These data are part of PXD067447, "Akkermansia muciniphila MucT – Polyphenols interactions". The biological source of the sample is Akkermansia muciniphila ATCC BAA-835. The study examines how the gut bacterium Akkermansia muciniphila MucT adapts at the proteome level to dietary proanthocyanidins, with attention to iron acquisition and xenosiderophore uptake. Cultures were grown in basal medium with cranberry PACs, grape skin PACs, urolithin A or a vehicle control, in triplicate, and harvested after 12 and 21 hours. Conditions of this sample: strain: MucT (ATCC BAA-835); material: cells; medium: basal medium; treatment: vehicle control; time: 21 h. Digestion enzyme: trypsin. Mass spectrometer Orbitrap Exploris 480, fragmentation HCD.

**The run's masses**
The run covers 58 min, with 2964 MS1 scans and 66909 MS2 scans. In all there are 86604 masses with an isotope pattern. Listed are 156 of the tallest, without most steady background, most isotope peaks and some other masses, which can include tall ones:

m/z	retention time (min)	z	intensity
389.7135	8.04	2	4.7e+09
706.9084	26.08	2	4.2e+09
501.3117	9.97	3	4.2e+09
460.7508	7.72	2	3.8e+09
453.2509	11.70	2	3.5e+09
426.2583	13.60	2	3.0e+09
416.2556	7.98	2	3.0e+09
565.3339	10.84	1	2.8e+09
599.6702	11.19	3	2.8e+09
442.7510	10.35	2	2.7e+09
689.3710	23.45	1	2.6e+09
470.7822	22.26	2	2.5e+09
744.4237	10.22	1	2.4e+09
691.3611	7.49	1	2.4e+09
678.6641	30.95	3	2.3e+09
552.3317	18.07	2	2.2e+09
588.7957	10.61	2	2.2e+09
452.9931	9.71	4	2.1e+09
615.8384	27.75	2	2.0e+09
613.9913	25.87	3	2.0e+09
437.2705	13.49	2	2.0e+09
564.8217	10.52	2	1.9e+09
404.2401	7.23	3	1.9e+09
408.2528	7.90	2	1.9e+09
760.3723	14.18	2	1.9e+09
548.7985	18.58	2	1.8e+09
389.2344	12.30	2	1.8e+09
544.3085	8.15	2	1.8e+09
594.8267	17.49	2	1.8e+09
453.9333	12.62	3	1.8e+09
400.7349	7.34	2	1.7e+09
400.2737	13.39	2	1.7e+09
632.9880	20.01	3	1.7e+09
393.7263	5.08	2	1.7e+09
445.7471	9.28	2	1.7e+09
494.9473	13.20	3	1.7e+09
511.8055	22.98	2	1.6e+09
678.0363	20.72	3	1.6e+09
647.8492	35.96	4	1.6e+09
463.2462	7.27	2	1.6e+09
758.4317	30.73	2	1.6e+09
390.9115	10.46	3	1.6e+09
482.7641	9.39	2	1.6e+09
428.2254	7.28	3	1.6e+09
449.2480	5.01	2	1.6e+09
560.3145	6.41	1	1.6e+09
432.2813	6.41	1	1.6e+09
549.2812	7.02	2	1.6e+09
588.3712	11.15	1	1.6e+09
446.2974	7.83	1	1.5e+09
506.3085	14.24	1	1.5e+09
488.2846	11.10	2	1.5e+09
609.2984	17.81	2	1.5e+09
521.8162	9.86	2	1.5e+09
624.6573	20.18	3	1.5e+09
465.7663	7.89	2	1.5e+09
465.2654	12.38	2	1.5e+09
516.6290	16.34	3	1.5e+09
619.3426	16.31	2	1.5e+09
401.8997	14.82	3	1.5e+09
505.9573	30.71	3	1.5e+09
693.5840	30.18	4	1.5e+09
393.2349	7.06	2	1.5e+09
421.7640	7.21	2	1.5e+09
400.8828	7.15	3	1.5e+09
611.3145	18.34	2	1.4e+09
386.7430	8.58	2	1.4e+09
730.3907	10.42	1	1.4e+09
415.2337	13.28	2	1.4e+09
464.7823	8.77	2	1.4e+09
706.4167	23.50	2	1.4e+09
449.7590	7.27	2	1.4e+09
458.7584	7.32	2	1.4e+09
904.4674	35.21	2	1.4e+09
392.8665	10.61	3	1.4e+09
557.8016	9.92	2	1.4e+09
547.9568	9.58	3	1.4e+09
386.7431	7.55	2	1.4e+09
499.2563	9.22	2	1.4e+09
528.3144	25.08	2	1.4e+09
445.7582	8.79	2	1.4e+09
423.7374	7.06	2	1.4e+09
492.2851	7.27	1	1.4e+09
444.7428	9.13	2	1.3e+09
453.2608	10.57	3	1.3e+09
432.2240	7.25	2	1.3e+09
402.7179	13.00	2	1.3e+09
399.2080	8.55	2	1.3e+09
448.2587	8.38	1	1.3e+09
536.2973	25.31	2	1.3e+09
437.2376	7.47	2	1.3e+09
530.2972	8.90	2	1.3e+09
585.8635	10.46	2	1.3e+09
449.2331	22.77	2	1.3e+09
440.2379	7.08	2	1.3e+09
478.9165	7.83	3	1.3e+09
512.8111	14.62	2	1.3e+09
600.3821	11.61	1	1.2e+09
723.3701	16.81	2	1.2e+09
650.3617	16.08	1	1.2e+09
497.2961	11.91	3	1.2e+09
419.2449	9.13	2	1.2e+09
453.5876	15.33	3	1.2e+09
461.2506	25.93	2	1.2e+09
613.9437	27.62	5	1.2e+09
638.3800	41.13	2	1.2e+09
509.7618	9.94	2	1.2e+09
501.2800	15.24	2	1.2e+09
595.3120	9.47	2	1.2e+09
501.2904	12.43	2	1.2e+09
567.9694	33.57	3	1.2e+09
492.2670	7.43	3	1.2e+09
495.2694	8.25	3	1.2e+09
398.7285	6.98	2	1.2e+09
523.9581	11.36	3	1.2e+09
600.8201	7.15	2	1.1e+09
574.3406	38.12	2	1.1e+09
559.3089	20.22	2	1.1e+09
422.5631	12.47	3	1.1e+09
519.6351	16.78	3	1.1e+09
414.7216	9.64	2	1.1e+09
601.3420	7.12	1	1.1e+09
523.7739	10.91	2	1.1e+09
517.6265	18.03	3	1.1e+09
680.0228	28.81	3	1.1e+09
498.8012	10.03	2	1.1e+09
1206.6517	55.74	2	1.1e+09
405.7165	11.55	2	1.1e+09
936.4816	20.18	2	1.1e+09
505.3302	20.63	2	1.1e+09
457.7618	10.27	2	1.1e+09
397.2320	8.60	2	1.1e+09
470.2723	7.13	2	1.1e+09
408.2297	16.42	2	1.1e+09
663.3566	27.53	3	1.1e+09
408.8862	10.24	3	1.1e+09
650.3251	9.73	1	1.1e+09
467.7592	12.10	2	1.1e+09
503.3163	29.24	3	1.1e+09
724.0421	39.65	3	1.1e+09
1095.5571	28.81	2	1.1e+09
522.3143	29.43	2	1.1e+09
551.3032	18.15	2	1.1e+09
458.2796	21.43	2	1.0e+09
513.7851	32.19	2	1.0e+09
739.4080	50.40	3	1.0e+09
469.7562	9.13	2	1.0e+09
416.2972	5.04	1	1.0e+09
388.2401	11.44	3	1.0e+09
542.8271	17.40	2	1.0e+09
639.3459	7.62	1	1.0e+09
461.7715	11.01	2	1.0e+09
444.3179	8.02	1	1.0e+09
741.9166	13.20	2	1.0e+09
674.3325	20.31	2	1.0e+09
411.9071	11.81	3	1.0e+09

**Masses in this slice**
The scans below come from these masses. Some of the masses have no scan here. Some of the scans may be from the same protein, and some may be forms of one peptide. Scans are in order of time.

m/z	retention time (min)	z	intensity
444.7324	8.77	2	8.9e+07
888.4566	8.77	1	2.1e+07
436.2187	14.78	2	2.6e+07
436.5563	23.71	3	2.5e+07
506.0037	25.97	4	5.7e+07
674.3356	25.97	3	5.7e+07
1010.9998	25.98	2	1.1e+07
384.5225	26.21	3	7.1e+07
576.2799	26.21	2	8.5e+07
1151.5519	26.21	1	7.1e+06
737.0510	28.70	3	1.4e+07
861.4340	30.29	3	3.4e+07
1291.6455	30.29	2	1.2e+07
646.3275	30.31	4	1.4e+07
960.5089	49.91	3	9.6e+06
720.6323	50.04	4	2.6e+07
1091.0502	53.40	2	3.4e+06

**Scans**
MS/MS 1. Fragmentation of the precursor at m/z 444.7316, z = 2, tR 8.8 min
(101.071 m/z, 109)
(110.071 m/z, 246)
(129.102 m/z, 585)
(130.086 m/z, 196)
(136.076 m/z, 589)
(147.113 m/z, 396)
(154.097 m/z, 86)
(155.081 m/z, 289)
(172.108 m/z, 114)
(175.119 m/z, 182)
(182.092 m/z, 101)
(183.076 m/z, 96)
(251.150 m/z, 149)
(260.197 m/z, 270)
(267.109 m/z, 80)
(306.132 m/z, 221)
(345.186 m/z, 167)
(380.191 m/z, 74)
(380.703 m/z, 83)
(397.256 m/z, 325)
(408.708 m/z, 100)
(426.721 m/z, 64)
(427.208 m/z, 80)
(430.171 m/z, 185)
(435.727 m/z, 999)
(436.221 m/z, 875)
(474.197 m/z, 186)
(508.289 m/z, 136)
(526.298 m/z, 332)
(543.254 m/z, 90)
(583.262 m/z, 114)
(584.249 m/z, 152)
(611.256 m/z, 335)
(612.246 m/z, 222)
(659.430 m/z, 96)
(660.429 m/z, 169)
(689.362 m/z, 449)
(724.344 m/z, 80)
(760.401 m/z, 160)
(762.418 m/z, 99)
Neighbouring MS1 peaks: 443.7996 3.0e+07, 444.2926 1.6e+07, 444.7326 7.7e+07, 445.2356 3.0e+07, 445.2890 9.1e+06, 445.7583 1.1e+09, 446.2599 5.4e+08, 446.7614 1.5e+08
Assignment: QAYEHLK (confidence 99%)
Fragment ions: a1 = 101.071 | H immonium = 110.071 | y1-H2O = 129.102 | y1-NH3 = 130.086 | Y immonium = 136.076 | y1 = 147.113 | a2 = 172.108 | b2-H2O = 182.092 | b2-NH3 = 183.076 | int. HL = 251.150 | y2 = 260.197 | int. EH = 267.109 | b5-H2O++ = 306.132 | y5++ = 345.186 | int. EHL = 380.191 | y6++ = 380.703 | y3 = 397.256 | int. YEH = 430.171 | precursor-H2O++ = 435.727 | precursor-NH3++ = 436.221 | b4-H2O = 474.197 | y4-H2O = 508.289 | y4 = 526.298 | int. YEHL = 543.254 | b5-H2O = 611.256 | b5-NH3 = 612.246 | y5 = 689.362 | b6-H2O = 724.344 | y6 = 760.401

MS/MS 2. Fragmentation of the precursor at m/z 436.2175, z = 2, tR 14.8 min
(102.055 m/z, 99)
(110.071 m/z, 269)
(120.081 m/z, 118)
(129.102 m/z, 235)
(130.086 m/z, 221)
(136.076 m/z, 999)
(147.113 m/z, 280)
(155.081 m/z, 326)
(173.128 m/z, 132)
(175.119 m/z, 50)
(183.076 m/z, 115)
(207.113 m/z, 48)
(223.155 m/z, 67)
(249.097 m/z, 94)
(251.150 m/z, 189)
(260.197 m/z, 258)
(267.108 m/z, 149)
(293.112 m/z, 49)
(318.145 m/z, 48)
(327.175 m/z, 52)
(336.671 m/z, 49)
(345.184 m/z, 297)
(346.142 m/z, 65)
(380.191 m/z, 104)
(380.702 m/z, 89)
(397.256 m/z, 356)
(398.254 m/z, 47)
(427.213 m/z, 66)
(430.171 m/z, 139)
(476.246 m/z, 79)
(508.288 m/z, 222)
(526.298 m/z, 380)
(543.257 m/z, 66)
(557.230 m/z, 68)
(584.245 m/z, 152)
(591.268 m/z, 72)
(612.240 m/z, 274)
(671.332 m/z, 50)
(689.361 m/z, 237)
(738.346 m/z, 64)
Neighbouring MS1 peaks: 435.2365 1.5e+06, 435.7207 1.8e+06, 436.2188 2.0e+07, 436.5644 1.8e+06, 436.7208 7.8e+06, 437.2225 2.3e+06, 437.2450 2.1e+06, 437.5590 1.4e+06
Relative to scan 1, the neutral mass is about 17.03 Da lighter. The peaks in common include that scan's y1, y2, y3, y4, y5, y5++ and y6++.
Assignment: [Gln->pyro-Glu]-QAYEHLK (confidence 99%)
Fragment ions: E immonium = 102.055 | H immonium = 110.071 | y1-H2O = 129.102 | y1-NH3 = 130.086 | Y immonium = 136.076 | y1 = 147.113 | a2 = 155.081 | b2 = 183.076 | int. HL-CO = 223.155 | int. EH-H2O = 249.097 | int. HL = 251.150 | y2 = 260.197 | int. EH = 267.108 | int. YE = 293.112 | a3 = 318.145 | y5-NH3++ = 336.671 | y5++ = 345.184 | b3 = 346.142 | int. EHL = 380.191 | y6++ = 380.702 | y3 = 397.256 | precursor-H2O++ = 427.213 | int. YEH = 430.171 | y4-H2O = 508.288 | y4 = 526.298 | int. YEHL = 543.257 | a5 = 584.245 | b5 = 612.240 | y5 = 689.361

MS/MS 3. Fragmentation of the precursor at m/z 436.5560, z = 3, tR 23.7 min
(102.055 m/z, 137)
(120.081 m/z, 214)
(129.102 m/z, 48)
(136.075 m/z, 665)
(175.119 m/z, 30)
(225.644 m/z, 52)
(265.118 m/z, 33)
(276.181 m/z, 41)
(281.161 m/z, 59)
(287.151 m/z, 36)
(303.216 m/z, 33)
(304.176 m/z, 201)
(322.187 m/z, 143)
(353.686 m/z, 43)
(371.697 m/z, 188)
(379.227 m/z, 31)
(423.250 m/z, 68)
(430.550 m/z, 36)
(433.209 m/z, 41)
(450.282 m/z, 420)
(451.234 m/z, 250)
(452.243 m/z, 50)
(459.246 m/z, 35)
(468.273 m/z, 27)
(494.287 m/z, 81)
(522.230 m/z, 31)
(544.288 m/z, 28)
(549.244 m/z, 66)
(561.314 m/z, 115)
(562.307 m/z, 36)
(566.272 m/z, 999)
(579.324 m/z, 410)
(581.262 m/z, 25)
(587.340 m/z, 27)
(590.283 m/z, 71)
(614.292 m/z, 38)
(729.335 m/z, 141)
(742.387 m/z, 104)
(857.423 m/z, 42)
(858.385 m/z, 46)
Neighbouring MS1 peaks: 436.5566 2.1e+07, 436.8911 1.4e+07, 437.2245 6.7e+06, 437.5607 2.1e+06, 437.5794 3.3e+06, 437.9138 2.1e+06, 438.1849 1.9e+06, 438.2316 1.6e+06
Assignment: RFFDYEFRK (confidence 99%)
Fragment ions: E immonium = 102.055 | F immonium = 120.081 | y1-H2O = 129.102 | Y immonium = 136.075 | y3++ = 225.644 | a2 = 276.181 | y4-H2O++ = 281.161 | b2-NH3 = 287.151 | y2 = 303.216 | b2 = 304.176 | y5++ = 371.697 | a3 = 423.250 | precursor-H2O+++ = 430.550 | y3 = 450.282 | b4-NH3 = 549.244 | y4-H2O = 561.314 | b4 = 566.272 | y4 = 579.324 | b5 = 729.335 | y5 = 742.387 | y6 = 857.423 | b6 = 858.385

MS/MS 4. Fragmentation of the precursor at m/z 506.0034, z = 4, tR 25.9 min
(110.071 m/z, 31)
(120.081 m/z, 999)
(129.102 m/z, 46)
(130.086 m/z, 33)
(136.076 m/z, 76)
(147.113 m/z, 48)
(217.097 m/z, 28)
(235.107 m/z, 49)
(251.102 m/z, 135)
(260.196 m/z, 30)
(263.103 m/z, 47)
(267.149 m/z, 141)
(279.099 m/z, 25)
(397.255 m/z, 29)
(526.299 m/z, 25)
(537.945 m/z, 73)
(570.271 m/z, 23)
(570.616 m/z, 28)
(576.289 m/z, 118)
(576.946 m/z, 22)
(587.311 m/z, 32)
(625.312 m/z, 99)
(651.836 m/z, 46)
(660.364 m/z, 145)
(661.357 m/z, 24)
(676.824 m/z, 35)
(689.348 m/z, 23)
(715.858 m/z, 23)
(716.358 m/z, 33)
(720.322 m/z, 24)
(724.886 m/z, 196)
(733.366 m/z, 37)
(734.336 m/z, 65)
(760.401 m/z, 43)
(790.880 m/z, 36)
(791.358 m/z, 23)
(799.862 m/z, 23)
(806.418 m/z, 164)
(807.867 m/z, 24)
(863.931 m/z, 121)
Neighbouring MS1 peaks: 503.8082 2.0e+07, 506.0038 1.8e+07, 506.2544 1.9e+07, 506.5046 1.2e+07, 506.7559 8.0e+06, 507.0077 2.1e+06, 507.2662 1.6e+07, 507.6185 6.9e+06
Relative to scan 1, the neutral mass is about 1132.54 Da heavier. The peaks in common include that scan's y1, y2, y3, y4 and y6.
Assignment: FFDYEFRKQAYEHLK (confidence 99%)
Fragment ions: H immonium = 110.071 | F immonium = 120.081 | y1-H2O = 129.102 | y1-NH3 = 130.086 | Y immonium = 136.076 | y1 = 147.113 | int. AY = 235.107 | int. DY-CO = 251.102 | y2 = 260.196 | int. FD = 263.103 | a2 = 267.149 | int. DY = 279.099 | y3 = 397.255 | y4 = 526.299 | y12+++ = 537.945 | y13+++ = 576.289 | y14+++ = 625.312 | y10++ = 660.364 | y11++ = 724.886 | y6 = 760.401 | y12++ = 806.418 | y13++ = 863.931

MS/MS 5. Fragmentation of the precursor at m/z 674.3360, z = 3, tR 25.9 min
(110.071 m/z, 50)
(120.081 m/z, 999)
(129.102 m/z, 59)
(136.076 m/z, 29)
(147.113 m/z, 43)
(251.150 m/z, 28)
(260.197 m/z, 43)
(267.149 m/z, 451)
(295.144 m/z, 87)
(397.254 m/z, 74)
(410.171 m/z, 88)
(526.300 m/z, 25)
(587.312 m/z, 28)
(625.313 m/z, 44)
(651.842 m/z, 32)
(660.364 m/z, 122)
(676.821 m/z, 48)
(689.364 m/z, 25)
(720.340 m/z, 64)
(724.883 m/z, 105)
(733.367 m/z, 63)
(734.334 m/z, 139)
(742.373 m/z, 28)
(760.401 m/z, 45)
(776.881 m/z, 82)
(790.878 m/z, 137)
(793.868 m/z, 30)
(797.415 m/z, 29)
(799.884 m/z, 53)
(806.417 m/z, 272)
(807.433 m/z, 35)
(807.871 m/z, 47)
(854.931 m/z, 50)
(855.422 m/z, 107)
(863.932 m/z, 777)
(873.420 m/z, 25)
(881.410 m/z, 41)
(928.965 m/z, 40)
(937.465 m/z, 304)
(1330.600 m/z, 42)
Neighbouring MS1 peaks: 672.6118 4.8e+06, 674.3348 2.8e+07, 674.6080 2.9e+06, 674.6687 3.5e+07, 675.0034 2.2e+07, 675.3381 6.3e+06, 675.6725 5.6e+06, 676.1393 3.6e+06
Same neutral mass as scan 4, in a different charge state and at about the same time. Recurring here: that scan's y3, y4, y6, y10++, y11++, y12++, y13++ and y14+++.
Assignment: FFDYEFRKQAYEHLK (confidence 99%)
Fragment ions: H immonium = 110.071 | F immonium = 120.081 | y1-H2O = 129.102 | Y immonium = 136.076 | y1 = 147.113 | int. HL = 251.150 | y2 = 260.197 | a2 = 267.149 | b2 = 295.144 | y3 = 397.254 | b3 = 410.171 | y4 = 526.300 | y14+++ = 625.313 | y10++ = 660.364 | y5 = 689.364 | y11++ = 724.883 | y6 = 760.401 | y12-H2O++ = 797.415 | y12++ = 806.417 | y13-H2O++ = 854.931 | y13-NH3++ = 855.422 | y13++ = 863.932 | b13++ = 881.410 | y14++ = 937.465

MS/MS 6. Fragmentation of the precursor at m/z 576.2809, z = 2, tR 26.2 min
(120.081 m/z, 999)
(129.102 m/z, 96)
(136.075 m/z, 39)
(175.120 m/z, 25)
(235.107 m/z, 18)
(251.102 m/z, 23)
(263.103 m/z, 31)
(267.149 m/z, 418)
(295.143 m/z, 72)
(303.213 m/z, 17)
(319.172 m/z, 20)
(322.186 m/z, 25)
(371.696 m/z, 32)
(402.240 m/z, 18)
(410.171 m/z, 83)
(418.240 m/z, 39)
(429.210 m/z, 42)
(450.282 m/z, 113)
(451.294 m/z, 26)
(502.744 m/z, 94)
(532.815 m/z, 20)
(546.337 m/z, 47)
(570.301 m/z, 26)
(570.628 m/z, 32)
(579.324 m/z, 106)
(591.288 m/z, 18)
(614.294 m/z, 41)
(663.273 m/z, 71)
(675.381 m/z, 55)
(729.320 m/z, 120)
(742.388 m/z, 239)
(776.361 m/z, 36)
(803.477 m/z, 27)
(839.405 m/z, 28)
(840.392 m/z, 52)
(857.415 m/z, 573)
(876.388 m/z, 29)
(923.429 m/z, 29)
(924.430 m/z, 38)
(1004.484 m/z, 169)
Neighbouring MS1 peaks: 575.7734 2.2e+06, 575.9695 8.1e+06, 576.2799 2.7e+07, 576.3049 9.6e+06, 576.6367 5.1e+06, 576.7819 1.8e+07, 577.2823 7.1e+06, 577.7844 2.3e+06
Relative to scan 3, this peptide measures about 156.10 Da lighter. Shared peaks include scan 3's y2, y3, y4, y5, y5++ and y6. Shifted by that mass: scan 3's b4 to 410.171 (b3 here).
Assignment: FFDYEFRK (confidence 99%)
Fragment ions: F immonium = 120.081 | y1-H2O = 129.102 | Y immonium = 136.075 | int. FD-CO = 235.107 | int. FD = 263.103 | a2 = 267.149 | b2 = 295.143 | y2 = 303.213 | y5++ = 371.696 | b3 = 410.171 | y6++ = 429.210 | y3 = 450.282 | y7++ = 502.744 | y4 = 579.324 | y5 = 742.388 | y6-H2O = 839.405 | y6-NH3 = 840.392 | y6 = 857.415 | y7 = 1004.484
Likely interfering peptide: RDFEDIFKEKVGSR (3+, m/z 575.97): y1 = 175.120 | y3 = 319.172 | y4 = 418.240 | y5 = 546.337 | b5 = 663.273 | y6 = 675.381 | b6 = 776.361 | y7 = 803.477 | b7 = 923.429

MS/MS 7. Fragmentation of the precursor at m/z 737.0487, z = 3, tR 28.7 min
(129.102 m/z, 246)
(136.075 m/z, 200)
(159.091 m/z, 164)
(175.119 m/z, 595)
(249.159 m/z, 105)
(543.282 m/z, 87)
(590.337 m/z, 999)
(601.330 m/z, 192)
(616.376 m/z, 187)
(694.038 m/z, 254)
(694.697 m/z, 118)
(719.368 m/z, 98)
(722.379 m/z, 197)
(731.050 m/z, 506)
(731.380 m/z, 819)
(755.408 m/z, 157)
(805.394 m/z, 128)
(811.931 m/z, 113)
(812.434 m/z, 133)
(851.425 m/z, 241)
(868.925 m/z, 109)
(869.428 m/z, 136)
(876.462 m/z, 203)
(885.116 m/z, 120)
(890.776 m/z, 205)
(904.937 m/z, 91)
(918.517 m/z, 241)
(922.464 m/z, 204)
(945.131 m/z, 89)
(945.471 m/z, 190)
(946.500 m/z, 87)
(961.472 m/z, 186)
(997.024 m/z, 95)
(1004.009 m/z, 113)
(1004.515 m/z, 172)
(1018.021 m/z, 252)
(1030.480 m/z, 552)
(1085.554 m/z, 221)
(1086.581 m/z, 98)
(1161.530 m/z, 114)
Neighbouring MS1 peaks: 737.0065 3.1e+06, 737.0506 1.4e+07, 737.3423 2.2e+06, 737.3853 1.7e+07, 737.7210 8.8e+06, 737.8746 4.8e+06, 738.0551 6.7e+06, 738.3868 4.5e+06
Assignment: EATRELTNDMIYRGGTLLR (confidence 99%)
Fragment ions: Y immonium = 136.075 | y1 = 175.119 | y10++ = 590.337 | y6 = 616.376 | y18+++ = 694.038 | precursor-H2O+++ = 731.050 | precursor-NH3+++ = 731.380 | y13++ = 755.408 | y14++ = 811.931 | y14++ isotope = 812.434 | y15++ = 876.462 | b16++ = 904.937 | y8-NH3 = 918.517 | b17++ = 961.472 | b18++ = 1018.021 | b9 = 1030.480 | b10 = 1161.530

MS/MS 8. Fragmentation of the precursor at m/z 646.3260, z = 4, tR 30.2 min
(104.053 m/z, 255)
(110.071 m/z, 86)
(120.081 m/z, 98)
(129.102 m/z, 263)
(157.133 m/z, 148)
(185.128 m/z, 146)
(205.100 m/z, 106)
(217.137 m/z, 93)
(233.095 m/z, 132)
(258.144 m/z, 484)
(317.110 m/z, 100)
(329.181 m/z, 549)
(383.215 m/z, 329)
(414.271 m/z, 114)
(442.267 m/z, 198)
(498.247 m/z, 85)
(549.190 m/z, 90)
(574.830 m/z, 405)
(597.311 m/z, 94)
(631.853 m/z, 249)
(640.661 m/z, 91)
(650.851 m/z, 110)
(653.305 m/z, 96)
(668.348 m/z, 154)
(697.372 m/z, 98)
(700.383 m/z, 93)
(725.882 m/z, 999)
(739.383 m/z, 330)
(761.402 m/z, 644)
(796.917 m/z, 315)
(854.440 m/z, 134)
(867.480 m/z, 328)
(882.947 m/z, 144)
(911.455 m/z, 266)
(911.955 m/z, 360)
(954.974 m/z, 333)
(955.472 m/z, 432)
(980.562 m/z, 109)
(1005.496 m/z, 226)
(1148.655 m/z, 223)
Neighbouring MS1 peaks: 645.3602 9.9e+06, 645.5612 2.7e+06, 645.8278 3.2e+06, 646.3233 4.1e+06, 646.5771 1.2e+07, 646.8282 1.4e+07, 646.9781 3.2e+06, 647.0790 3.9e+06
Assignment: SGIAIMTSGGDAAGMNPAIKAAVDHAR (confidence 99%)
Fragment ions: M immonium = 104.053 | H immonium = 110.071 | int. IA-CO = 157.133 | int. IA = 185.128 | int. MT-CO = 205.100 | int. MT = 233.095 | b3 = 258.144 | int. SGGD = 317.110 | b4 = 329.181 | y3 = 383.215 | a5 = 414.271 | b5 = 442.267 | y4 = 498.247 | y11++ = 574.830 | y5 = 597.311 | y12++ = 631.853 | y6 = 668.348 | y13++ = 697.372 | y14++ = 725.882 | y7 = 739.383 | y15++ = 761.402 | y16++ = 796.917 | y17++ = 854.440 | y8 = 867.480 | y18++ = 882.947 | y19++ = 911.455 | y19++ isotope = 911.955 | y20++ = 954.974 | y20++ isotope = 955.472 | y9 = 980.562 | y21++ = 1005.496 | y11 = 1148.655

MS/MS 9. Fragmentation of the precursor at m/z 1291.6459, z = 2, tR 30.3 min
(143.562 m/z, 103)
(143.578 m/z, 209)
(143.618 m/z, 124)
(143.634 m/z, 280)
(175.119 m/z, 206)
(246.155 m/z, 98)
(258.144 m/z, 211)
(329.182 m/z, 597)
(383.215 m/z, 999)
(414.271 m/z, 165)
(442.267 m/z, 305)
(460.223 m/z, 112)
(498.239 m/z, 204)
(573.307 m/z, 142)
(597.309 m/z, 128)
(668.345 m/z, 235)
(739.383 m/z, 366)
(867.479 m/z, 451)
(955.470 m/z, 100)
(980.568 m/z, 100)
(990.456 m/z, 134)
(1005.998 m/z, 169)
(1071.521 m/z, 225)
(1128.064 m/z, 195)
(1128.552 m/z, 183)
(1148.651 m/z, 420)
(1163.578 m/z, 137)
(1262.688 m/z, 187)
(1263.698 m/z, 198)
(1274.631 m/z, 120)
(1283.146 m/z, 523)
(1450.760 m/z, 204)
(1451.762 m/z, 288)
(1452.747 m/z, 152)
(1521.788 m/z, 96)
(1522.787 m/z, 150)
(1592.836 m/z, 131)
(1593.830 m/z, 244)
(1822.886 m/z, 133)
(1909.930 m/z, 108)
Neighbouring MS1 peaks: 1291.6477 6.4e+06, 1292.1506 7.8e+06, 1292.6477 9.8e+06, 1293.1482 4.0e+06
Same neutral mass as scan 8, in a different charge state and at about the same time. The peaks in common include scan 8's y3, y4, y5, y6, y7, y8, y9 and y11.
Assignment: SGIAIMTSGGDAAGMNPAIKAAVDHAR (confidence 99%)
Fragment ions: y1 = 175.119 | y2 = 246.155 | b3 = 258.144 | b4 = 329.182 | y3 = 383.215 | a5 = 414.271 | b5 = 442.267 | y4 = 498.239 | b6 = 573.307 | y5 = 597.309 | y6 = 668.345 | y7 = 739.383 | y8 = 867.479 | y9 = 980.568 | b11 = 990.456 | y11 = 1148.651 | y12 = 1262.688 | y12 isotope = 1263.698 | y14 = 1450.760 | y14 isotope = 1451.762 | y15 = 1521.788 | y15 isotope = 1522.787 | y16 = 1592.836 | y16 isotope = 1593.830

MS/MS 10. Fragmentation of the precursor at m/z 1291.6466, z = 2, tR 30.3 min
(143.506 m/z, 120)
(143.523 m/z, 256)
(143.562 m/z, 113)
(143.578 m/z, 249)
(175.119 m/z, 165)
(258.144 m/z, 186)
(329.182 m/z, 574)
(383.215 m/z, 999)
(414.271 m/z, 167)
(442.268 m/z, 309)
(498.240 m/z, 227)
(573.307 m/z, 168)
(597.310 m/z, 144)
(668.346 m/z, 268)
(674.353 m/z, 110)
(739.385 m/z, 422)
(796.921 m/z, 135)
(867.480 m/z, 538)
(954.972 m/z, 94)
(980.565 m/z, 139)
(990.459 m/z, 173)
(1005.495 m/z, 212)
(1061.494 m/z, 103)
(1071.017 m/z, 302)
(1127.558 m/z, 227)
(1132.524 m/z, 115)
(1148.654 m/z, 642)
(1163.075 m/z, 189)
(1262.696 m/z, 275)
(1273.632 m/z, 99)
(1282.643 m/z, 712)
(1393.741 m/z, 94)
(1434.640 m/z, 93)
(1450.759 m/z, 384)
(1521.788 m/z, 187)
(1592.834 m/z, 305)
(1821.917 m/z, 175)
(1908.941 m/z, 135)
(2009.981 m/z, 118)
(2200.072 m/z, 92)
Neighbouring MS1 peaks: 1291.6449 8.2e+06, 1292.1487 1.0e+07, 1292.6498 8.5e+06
Same precursor as scan 9 and at about the same time. Shared peaks include that scan's y7, y8, y9, y11, y12, y14, y15 and y16.
Assignment: SGIAIMTSGGDAAGMNPAIKAAVDHAR (confidence 99%)
Fragment ions: y1 = 175.119 | b3 = 258.144 | b4 = 329.182 | y3 = 383.215 | a5 = 414.271 | b5 = 442.268 | y4 = 498.240 | b6 = 573.307 | y5 = 597.310 | y6 = 668.346 | b7 = 674.353 | y7 = 739.385 | y16++ = 796.921 | y8 = 867.480 | y20++ = 954.972 | y9 = 980.565 | b11 = 990.459 | y21++ = 1005.495 | b12 = 1061.494 | y22++ = 1071.017 | y23++ = 1127.558 | b13 = 1132.524 | y11 = 1148.654 | y24++ = 1163.075 | y12 = 1262.696 | precursor-H2O++ = 1282.643 | y13 = 1393.741 | b16 = 1434.640 | y14 = 1450.759 | y15 = 1521.788 | y16 = 1592.834 | y19 = 1821.917 | y20 = 1908.941 | y21 = 2009.981 | b24 = 2200.072

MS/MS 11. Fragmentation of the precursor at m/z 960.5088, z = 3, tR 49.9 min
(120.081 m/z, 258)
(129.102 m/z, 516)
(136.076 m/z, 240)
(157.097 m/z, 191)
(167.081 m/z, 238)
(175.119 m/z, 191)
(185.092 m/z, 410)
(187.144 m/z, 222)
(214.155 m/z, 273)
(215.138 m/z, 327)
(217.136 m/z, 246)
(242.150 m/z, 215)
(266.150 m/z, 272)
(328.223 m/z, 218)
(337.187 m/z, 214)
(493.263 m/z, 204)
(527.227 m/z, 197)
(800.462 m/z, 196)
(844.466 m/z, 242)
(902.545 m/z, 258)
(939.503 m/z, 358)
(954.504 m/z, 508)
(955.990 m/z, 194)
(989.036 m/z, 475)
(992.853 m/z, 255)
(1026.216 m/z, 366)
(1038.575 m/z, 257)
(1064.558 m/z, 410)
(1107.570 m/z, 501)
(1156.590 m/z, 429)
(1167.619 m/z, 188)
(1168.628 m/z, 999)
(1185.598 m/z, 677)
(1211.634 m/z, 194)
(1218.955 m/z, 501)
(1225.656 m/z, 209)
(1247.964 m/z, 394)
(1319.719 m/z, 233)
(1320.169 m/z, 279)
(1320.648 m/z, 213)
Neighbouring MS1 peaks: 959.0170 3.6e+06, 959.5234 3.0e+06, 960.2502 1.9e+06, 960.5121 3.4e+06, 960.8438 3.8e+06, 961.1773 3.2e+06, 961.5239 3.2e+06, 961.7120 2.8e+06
Assignment: QLGMNPYVVYDGLEGLIDGKIKEATR (confidence 90%)
Fragment ions: Y immonium = 136.076 | y1 = 175.119 | a2 = 214.155 | b2 = 242.150 | b5-NH3 = 527.227 | y15++ = 800.462 | y8 = 902.545 | y17++ = 939.503 | precursor-H2O+++ = 954.504 | y18++ = 989.036 | y19++ = 1038.575 | y21++ = 1168.628 | y22++ = 1225.656

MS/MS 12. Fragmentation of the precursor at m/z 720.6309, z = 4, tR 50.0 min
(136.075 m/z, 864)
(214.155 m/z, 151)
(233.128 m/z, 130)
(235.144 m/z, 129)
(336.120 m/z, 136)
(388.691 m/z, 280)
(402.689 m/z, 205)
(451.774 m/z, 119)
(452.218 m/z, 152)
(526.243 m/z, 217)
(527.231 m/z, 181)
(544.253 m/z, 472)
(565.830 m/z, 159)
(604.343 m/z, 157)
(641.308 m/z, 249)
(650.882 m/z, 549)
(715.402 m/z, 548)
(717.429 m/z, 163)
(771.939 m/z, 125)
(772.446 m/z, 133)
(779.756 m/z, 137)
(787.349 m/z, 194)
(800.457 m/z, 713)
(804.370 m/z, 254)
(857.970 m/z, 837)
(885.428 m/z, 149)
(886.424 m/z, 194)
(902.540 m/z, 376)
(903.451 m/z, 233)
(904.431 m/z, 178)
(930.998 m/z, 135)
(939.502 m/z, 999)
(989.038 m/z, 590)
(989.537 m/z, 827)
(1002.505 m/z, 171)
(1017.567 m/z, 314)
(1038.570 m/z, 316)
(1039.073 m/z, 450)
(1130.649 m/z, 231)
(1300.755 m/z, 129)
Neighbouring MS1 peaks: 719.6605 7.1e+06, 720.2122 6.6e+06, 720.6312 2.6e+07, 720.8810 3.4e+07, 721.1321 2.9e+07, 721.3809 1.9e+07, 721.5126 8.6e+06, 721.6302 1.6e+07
Same neutral mass as scan 11, in a different charge state and at about the same time. Shared peaks include scan 11's y8, y15++, y17++, y18++ and y19++.
Assignment: QLGMNPYVVYDGLEGLIDGKIKEATR (confidence 99%)
Fragment ions: Y immonium = 136.075 | a2 = 214.155 | int. YDG = 336.120 | y8++ = 451.774 | b5-H2O = 526.243 | b5-NH3 = 527.231 | b5 = 544.253 | y10++ = 565.830 | y5 = 604.343 | b6 = 641.308 | y12++ = 650.882 | y13++ = 715.402 | y6 = 717.429 | y14++ = 771.939 | y14++ isotope = 772.446 | b7-NH3 = 787.349 | y15++ = 800.457 | b7 = 804.370 | y16++ = 857.970 | b8-H2O = 885.428 | y8 = 902.540 | y17++ = 939.502 | y18++ = 989.038 | y18++ isotope = 989.537 | b9 = 1002.505 | y9 = 1017.567 | y19++ = 1038.570 | y19++ isotope = 1039.073 | y10 = 1130.649 | y12 = 1300.755

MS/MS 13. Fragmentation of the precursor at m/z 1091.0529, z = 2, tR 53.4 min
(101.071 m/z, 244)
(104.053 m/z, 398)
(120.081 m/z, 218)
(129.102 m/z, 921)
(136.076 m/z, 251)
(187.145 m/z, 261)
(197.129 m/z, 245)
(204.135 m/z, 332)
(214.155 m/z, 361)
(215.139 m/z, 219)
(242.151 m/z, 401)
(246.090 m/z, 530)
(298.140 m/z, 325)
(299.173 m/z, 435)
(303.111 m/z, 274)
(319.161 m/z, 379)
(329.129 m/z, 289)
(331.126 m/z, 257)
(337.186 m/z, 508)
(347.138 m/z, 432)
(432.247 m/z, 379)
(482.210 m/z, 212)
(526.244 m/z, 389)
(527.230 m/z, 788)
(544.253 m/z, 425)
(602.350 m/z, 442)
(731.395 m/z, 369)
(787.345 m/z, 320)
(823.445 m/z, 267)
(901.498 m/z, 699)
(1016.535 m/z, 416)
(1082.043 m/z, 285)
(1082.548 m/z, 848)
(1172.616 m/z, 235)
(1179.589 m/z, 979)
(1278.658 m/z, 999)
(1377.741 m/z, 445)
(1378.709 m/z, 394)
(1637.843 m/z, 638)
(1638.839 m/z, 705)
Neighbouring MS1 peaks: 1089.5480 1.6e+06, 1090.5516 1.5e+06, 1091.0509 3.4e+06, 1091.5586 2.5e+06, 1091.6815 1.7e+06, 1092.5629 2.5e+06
Relative to scan 12, the neutral mass is about 698.40 Da lighter. The peaks in common include that scan's b5. Shifted by that mass: that scan's y8 to 204.135 (y2 here), y9 to 319.161 (y3 here), y10 to 432.247 (y4 here), y12 to 602.350 (y6 here).
Assignment: QLGMNPYVVYDGLEGLIDGK (confidence 99%)
Fragment ions: a1 = 101.071 | M immonium = 104.053 | y1-H2O = 129.102 | Y immonium = 136.076 | y2 = 204.135 | a2 = 214.155 | b2 = 242.151 | int. MN = 246.090 | b3 = 299.173 | int. GMN = 303.111 | y3 = 319.161 | y4 = 432.247 | b5-H2O = 526.244 | b5-NH3 = 527.230 | b5 = 544.253 | y6 = 602.350 | y7 = 731.395 | b7-NH3 = 787.345 | y9 = 901.498 | y10 = 1016.535 | precursor-H2O++ = 1082.043 | precursor-NH3++ = 1082.548 | y11 = 1179.589 | y12 = 1278.658 | y13 = 1377.741 | y15 = 1637.843 | y15 isotope = 1638.839

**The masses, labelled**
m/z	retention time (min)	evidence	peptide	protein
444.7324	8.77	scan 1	QAYEHLK	6-phosphofructokinase (B2UMA5)
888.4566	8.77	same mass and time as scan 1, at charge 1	QAYEHLK	6-phosphofructokinase (B2UMA5)
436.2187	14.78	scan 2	[Gln->pyro-Glu]-QAYEHLK	6-phosphofructokinase (B2UMA5)
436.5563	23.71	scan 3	RFFDYEFRK	6-phosphofructokinase (B2UMA5)
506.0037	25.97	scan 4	FFDYEFRKQAYEHLK	6-phosphofructokinase (B2UMA5)
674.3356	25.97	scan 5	FFDYEFRKQAYEHLK	6-phosphofructokinase (B2UMA5)
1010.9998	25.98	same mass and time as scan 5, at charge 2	FFDYEFRKQAYEHLK	6-phosphofructokinase (B2UMA5)
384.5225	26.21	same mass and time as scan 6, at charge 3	FFDYEFRK	6-phosphofructokinase (B2UMA5)
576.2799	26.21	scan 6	FFDYEFRK	6-phosphofructokinase (B2UMA5)
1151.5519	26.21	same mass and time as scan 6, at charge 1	FFDYEFRK	6-phosphofructokinase (B2UMA5)
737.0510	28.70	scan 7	EATRELTNDMIYRGGTLLR	6-phosphofructokinase (B2UMA5)
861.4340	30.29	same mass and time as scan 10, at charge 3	SGIAIMTSGGDAAGMNPAIKAAVDHAR	6-phosphofructokinase (B2UMA5)
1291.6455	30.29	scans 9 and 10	SGIAIMTSGGDAAGMNPAIKAAVDHAR	6-phosphofructokinase (B2UMA5)
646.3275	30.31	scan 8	SGIAIMTSGGDAAGMNPAIKAAVDHAR	6-phosphofructokinase (B2UMA5)
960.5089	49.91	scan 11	QLGMNPYVVYDGLEGLIDGKIKEATR	6-phosphofructokinase (B2UMA5)
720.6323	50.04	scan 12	QLGMNPYVVYDGLEGLIDGKIKEATR	6-phosphofructokinase (B2UMA5)
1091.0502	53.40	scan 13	QLGMNPYVVYDGLEGLIDGK	6-phosphofructokinase (B2UMA5)

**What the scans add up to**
- Scans 1, 2, 3, 4, 5, 6, 7, 8, 9, 10, 11, 12 and 13: 8 peptides of 6-phosphofructokinase (Amuc_0210, B2UMA5). These scans cover residues 2-69 and 75-90 of its 320 residues.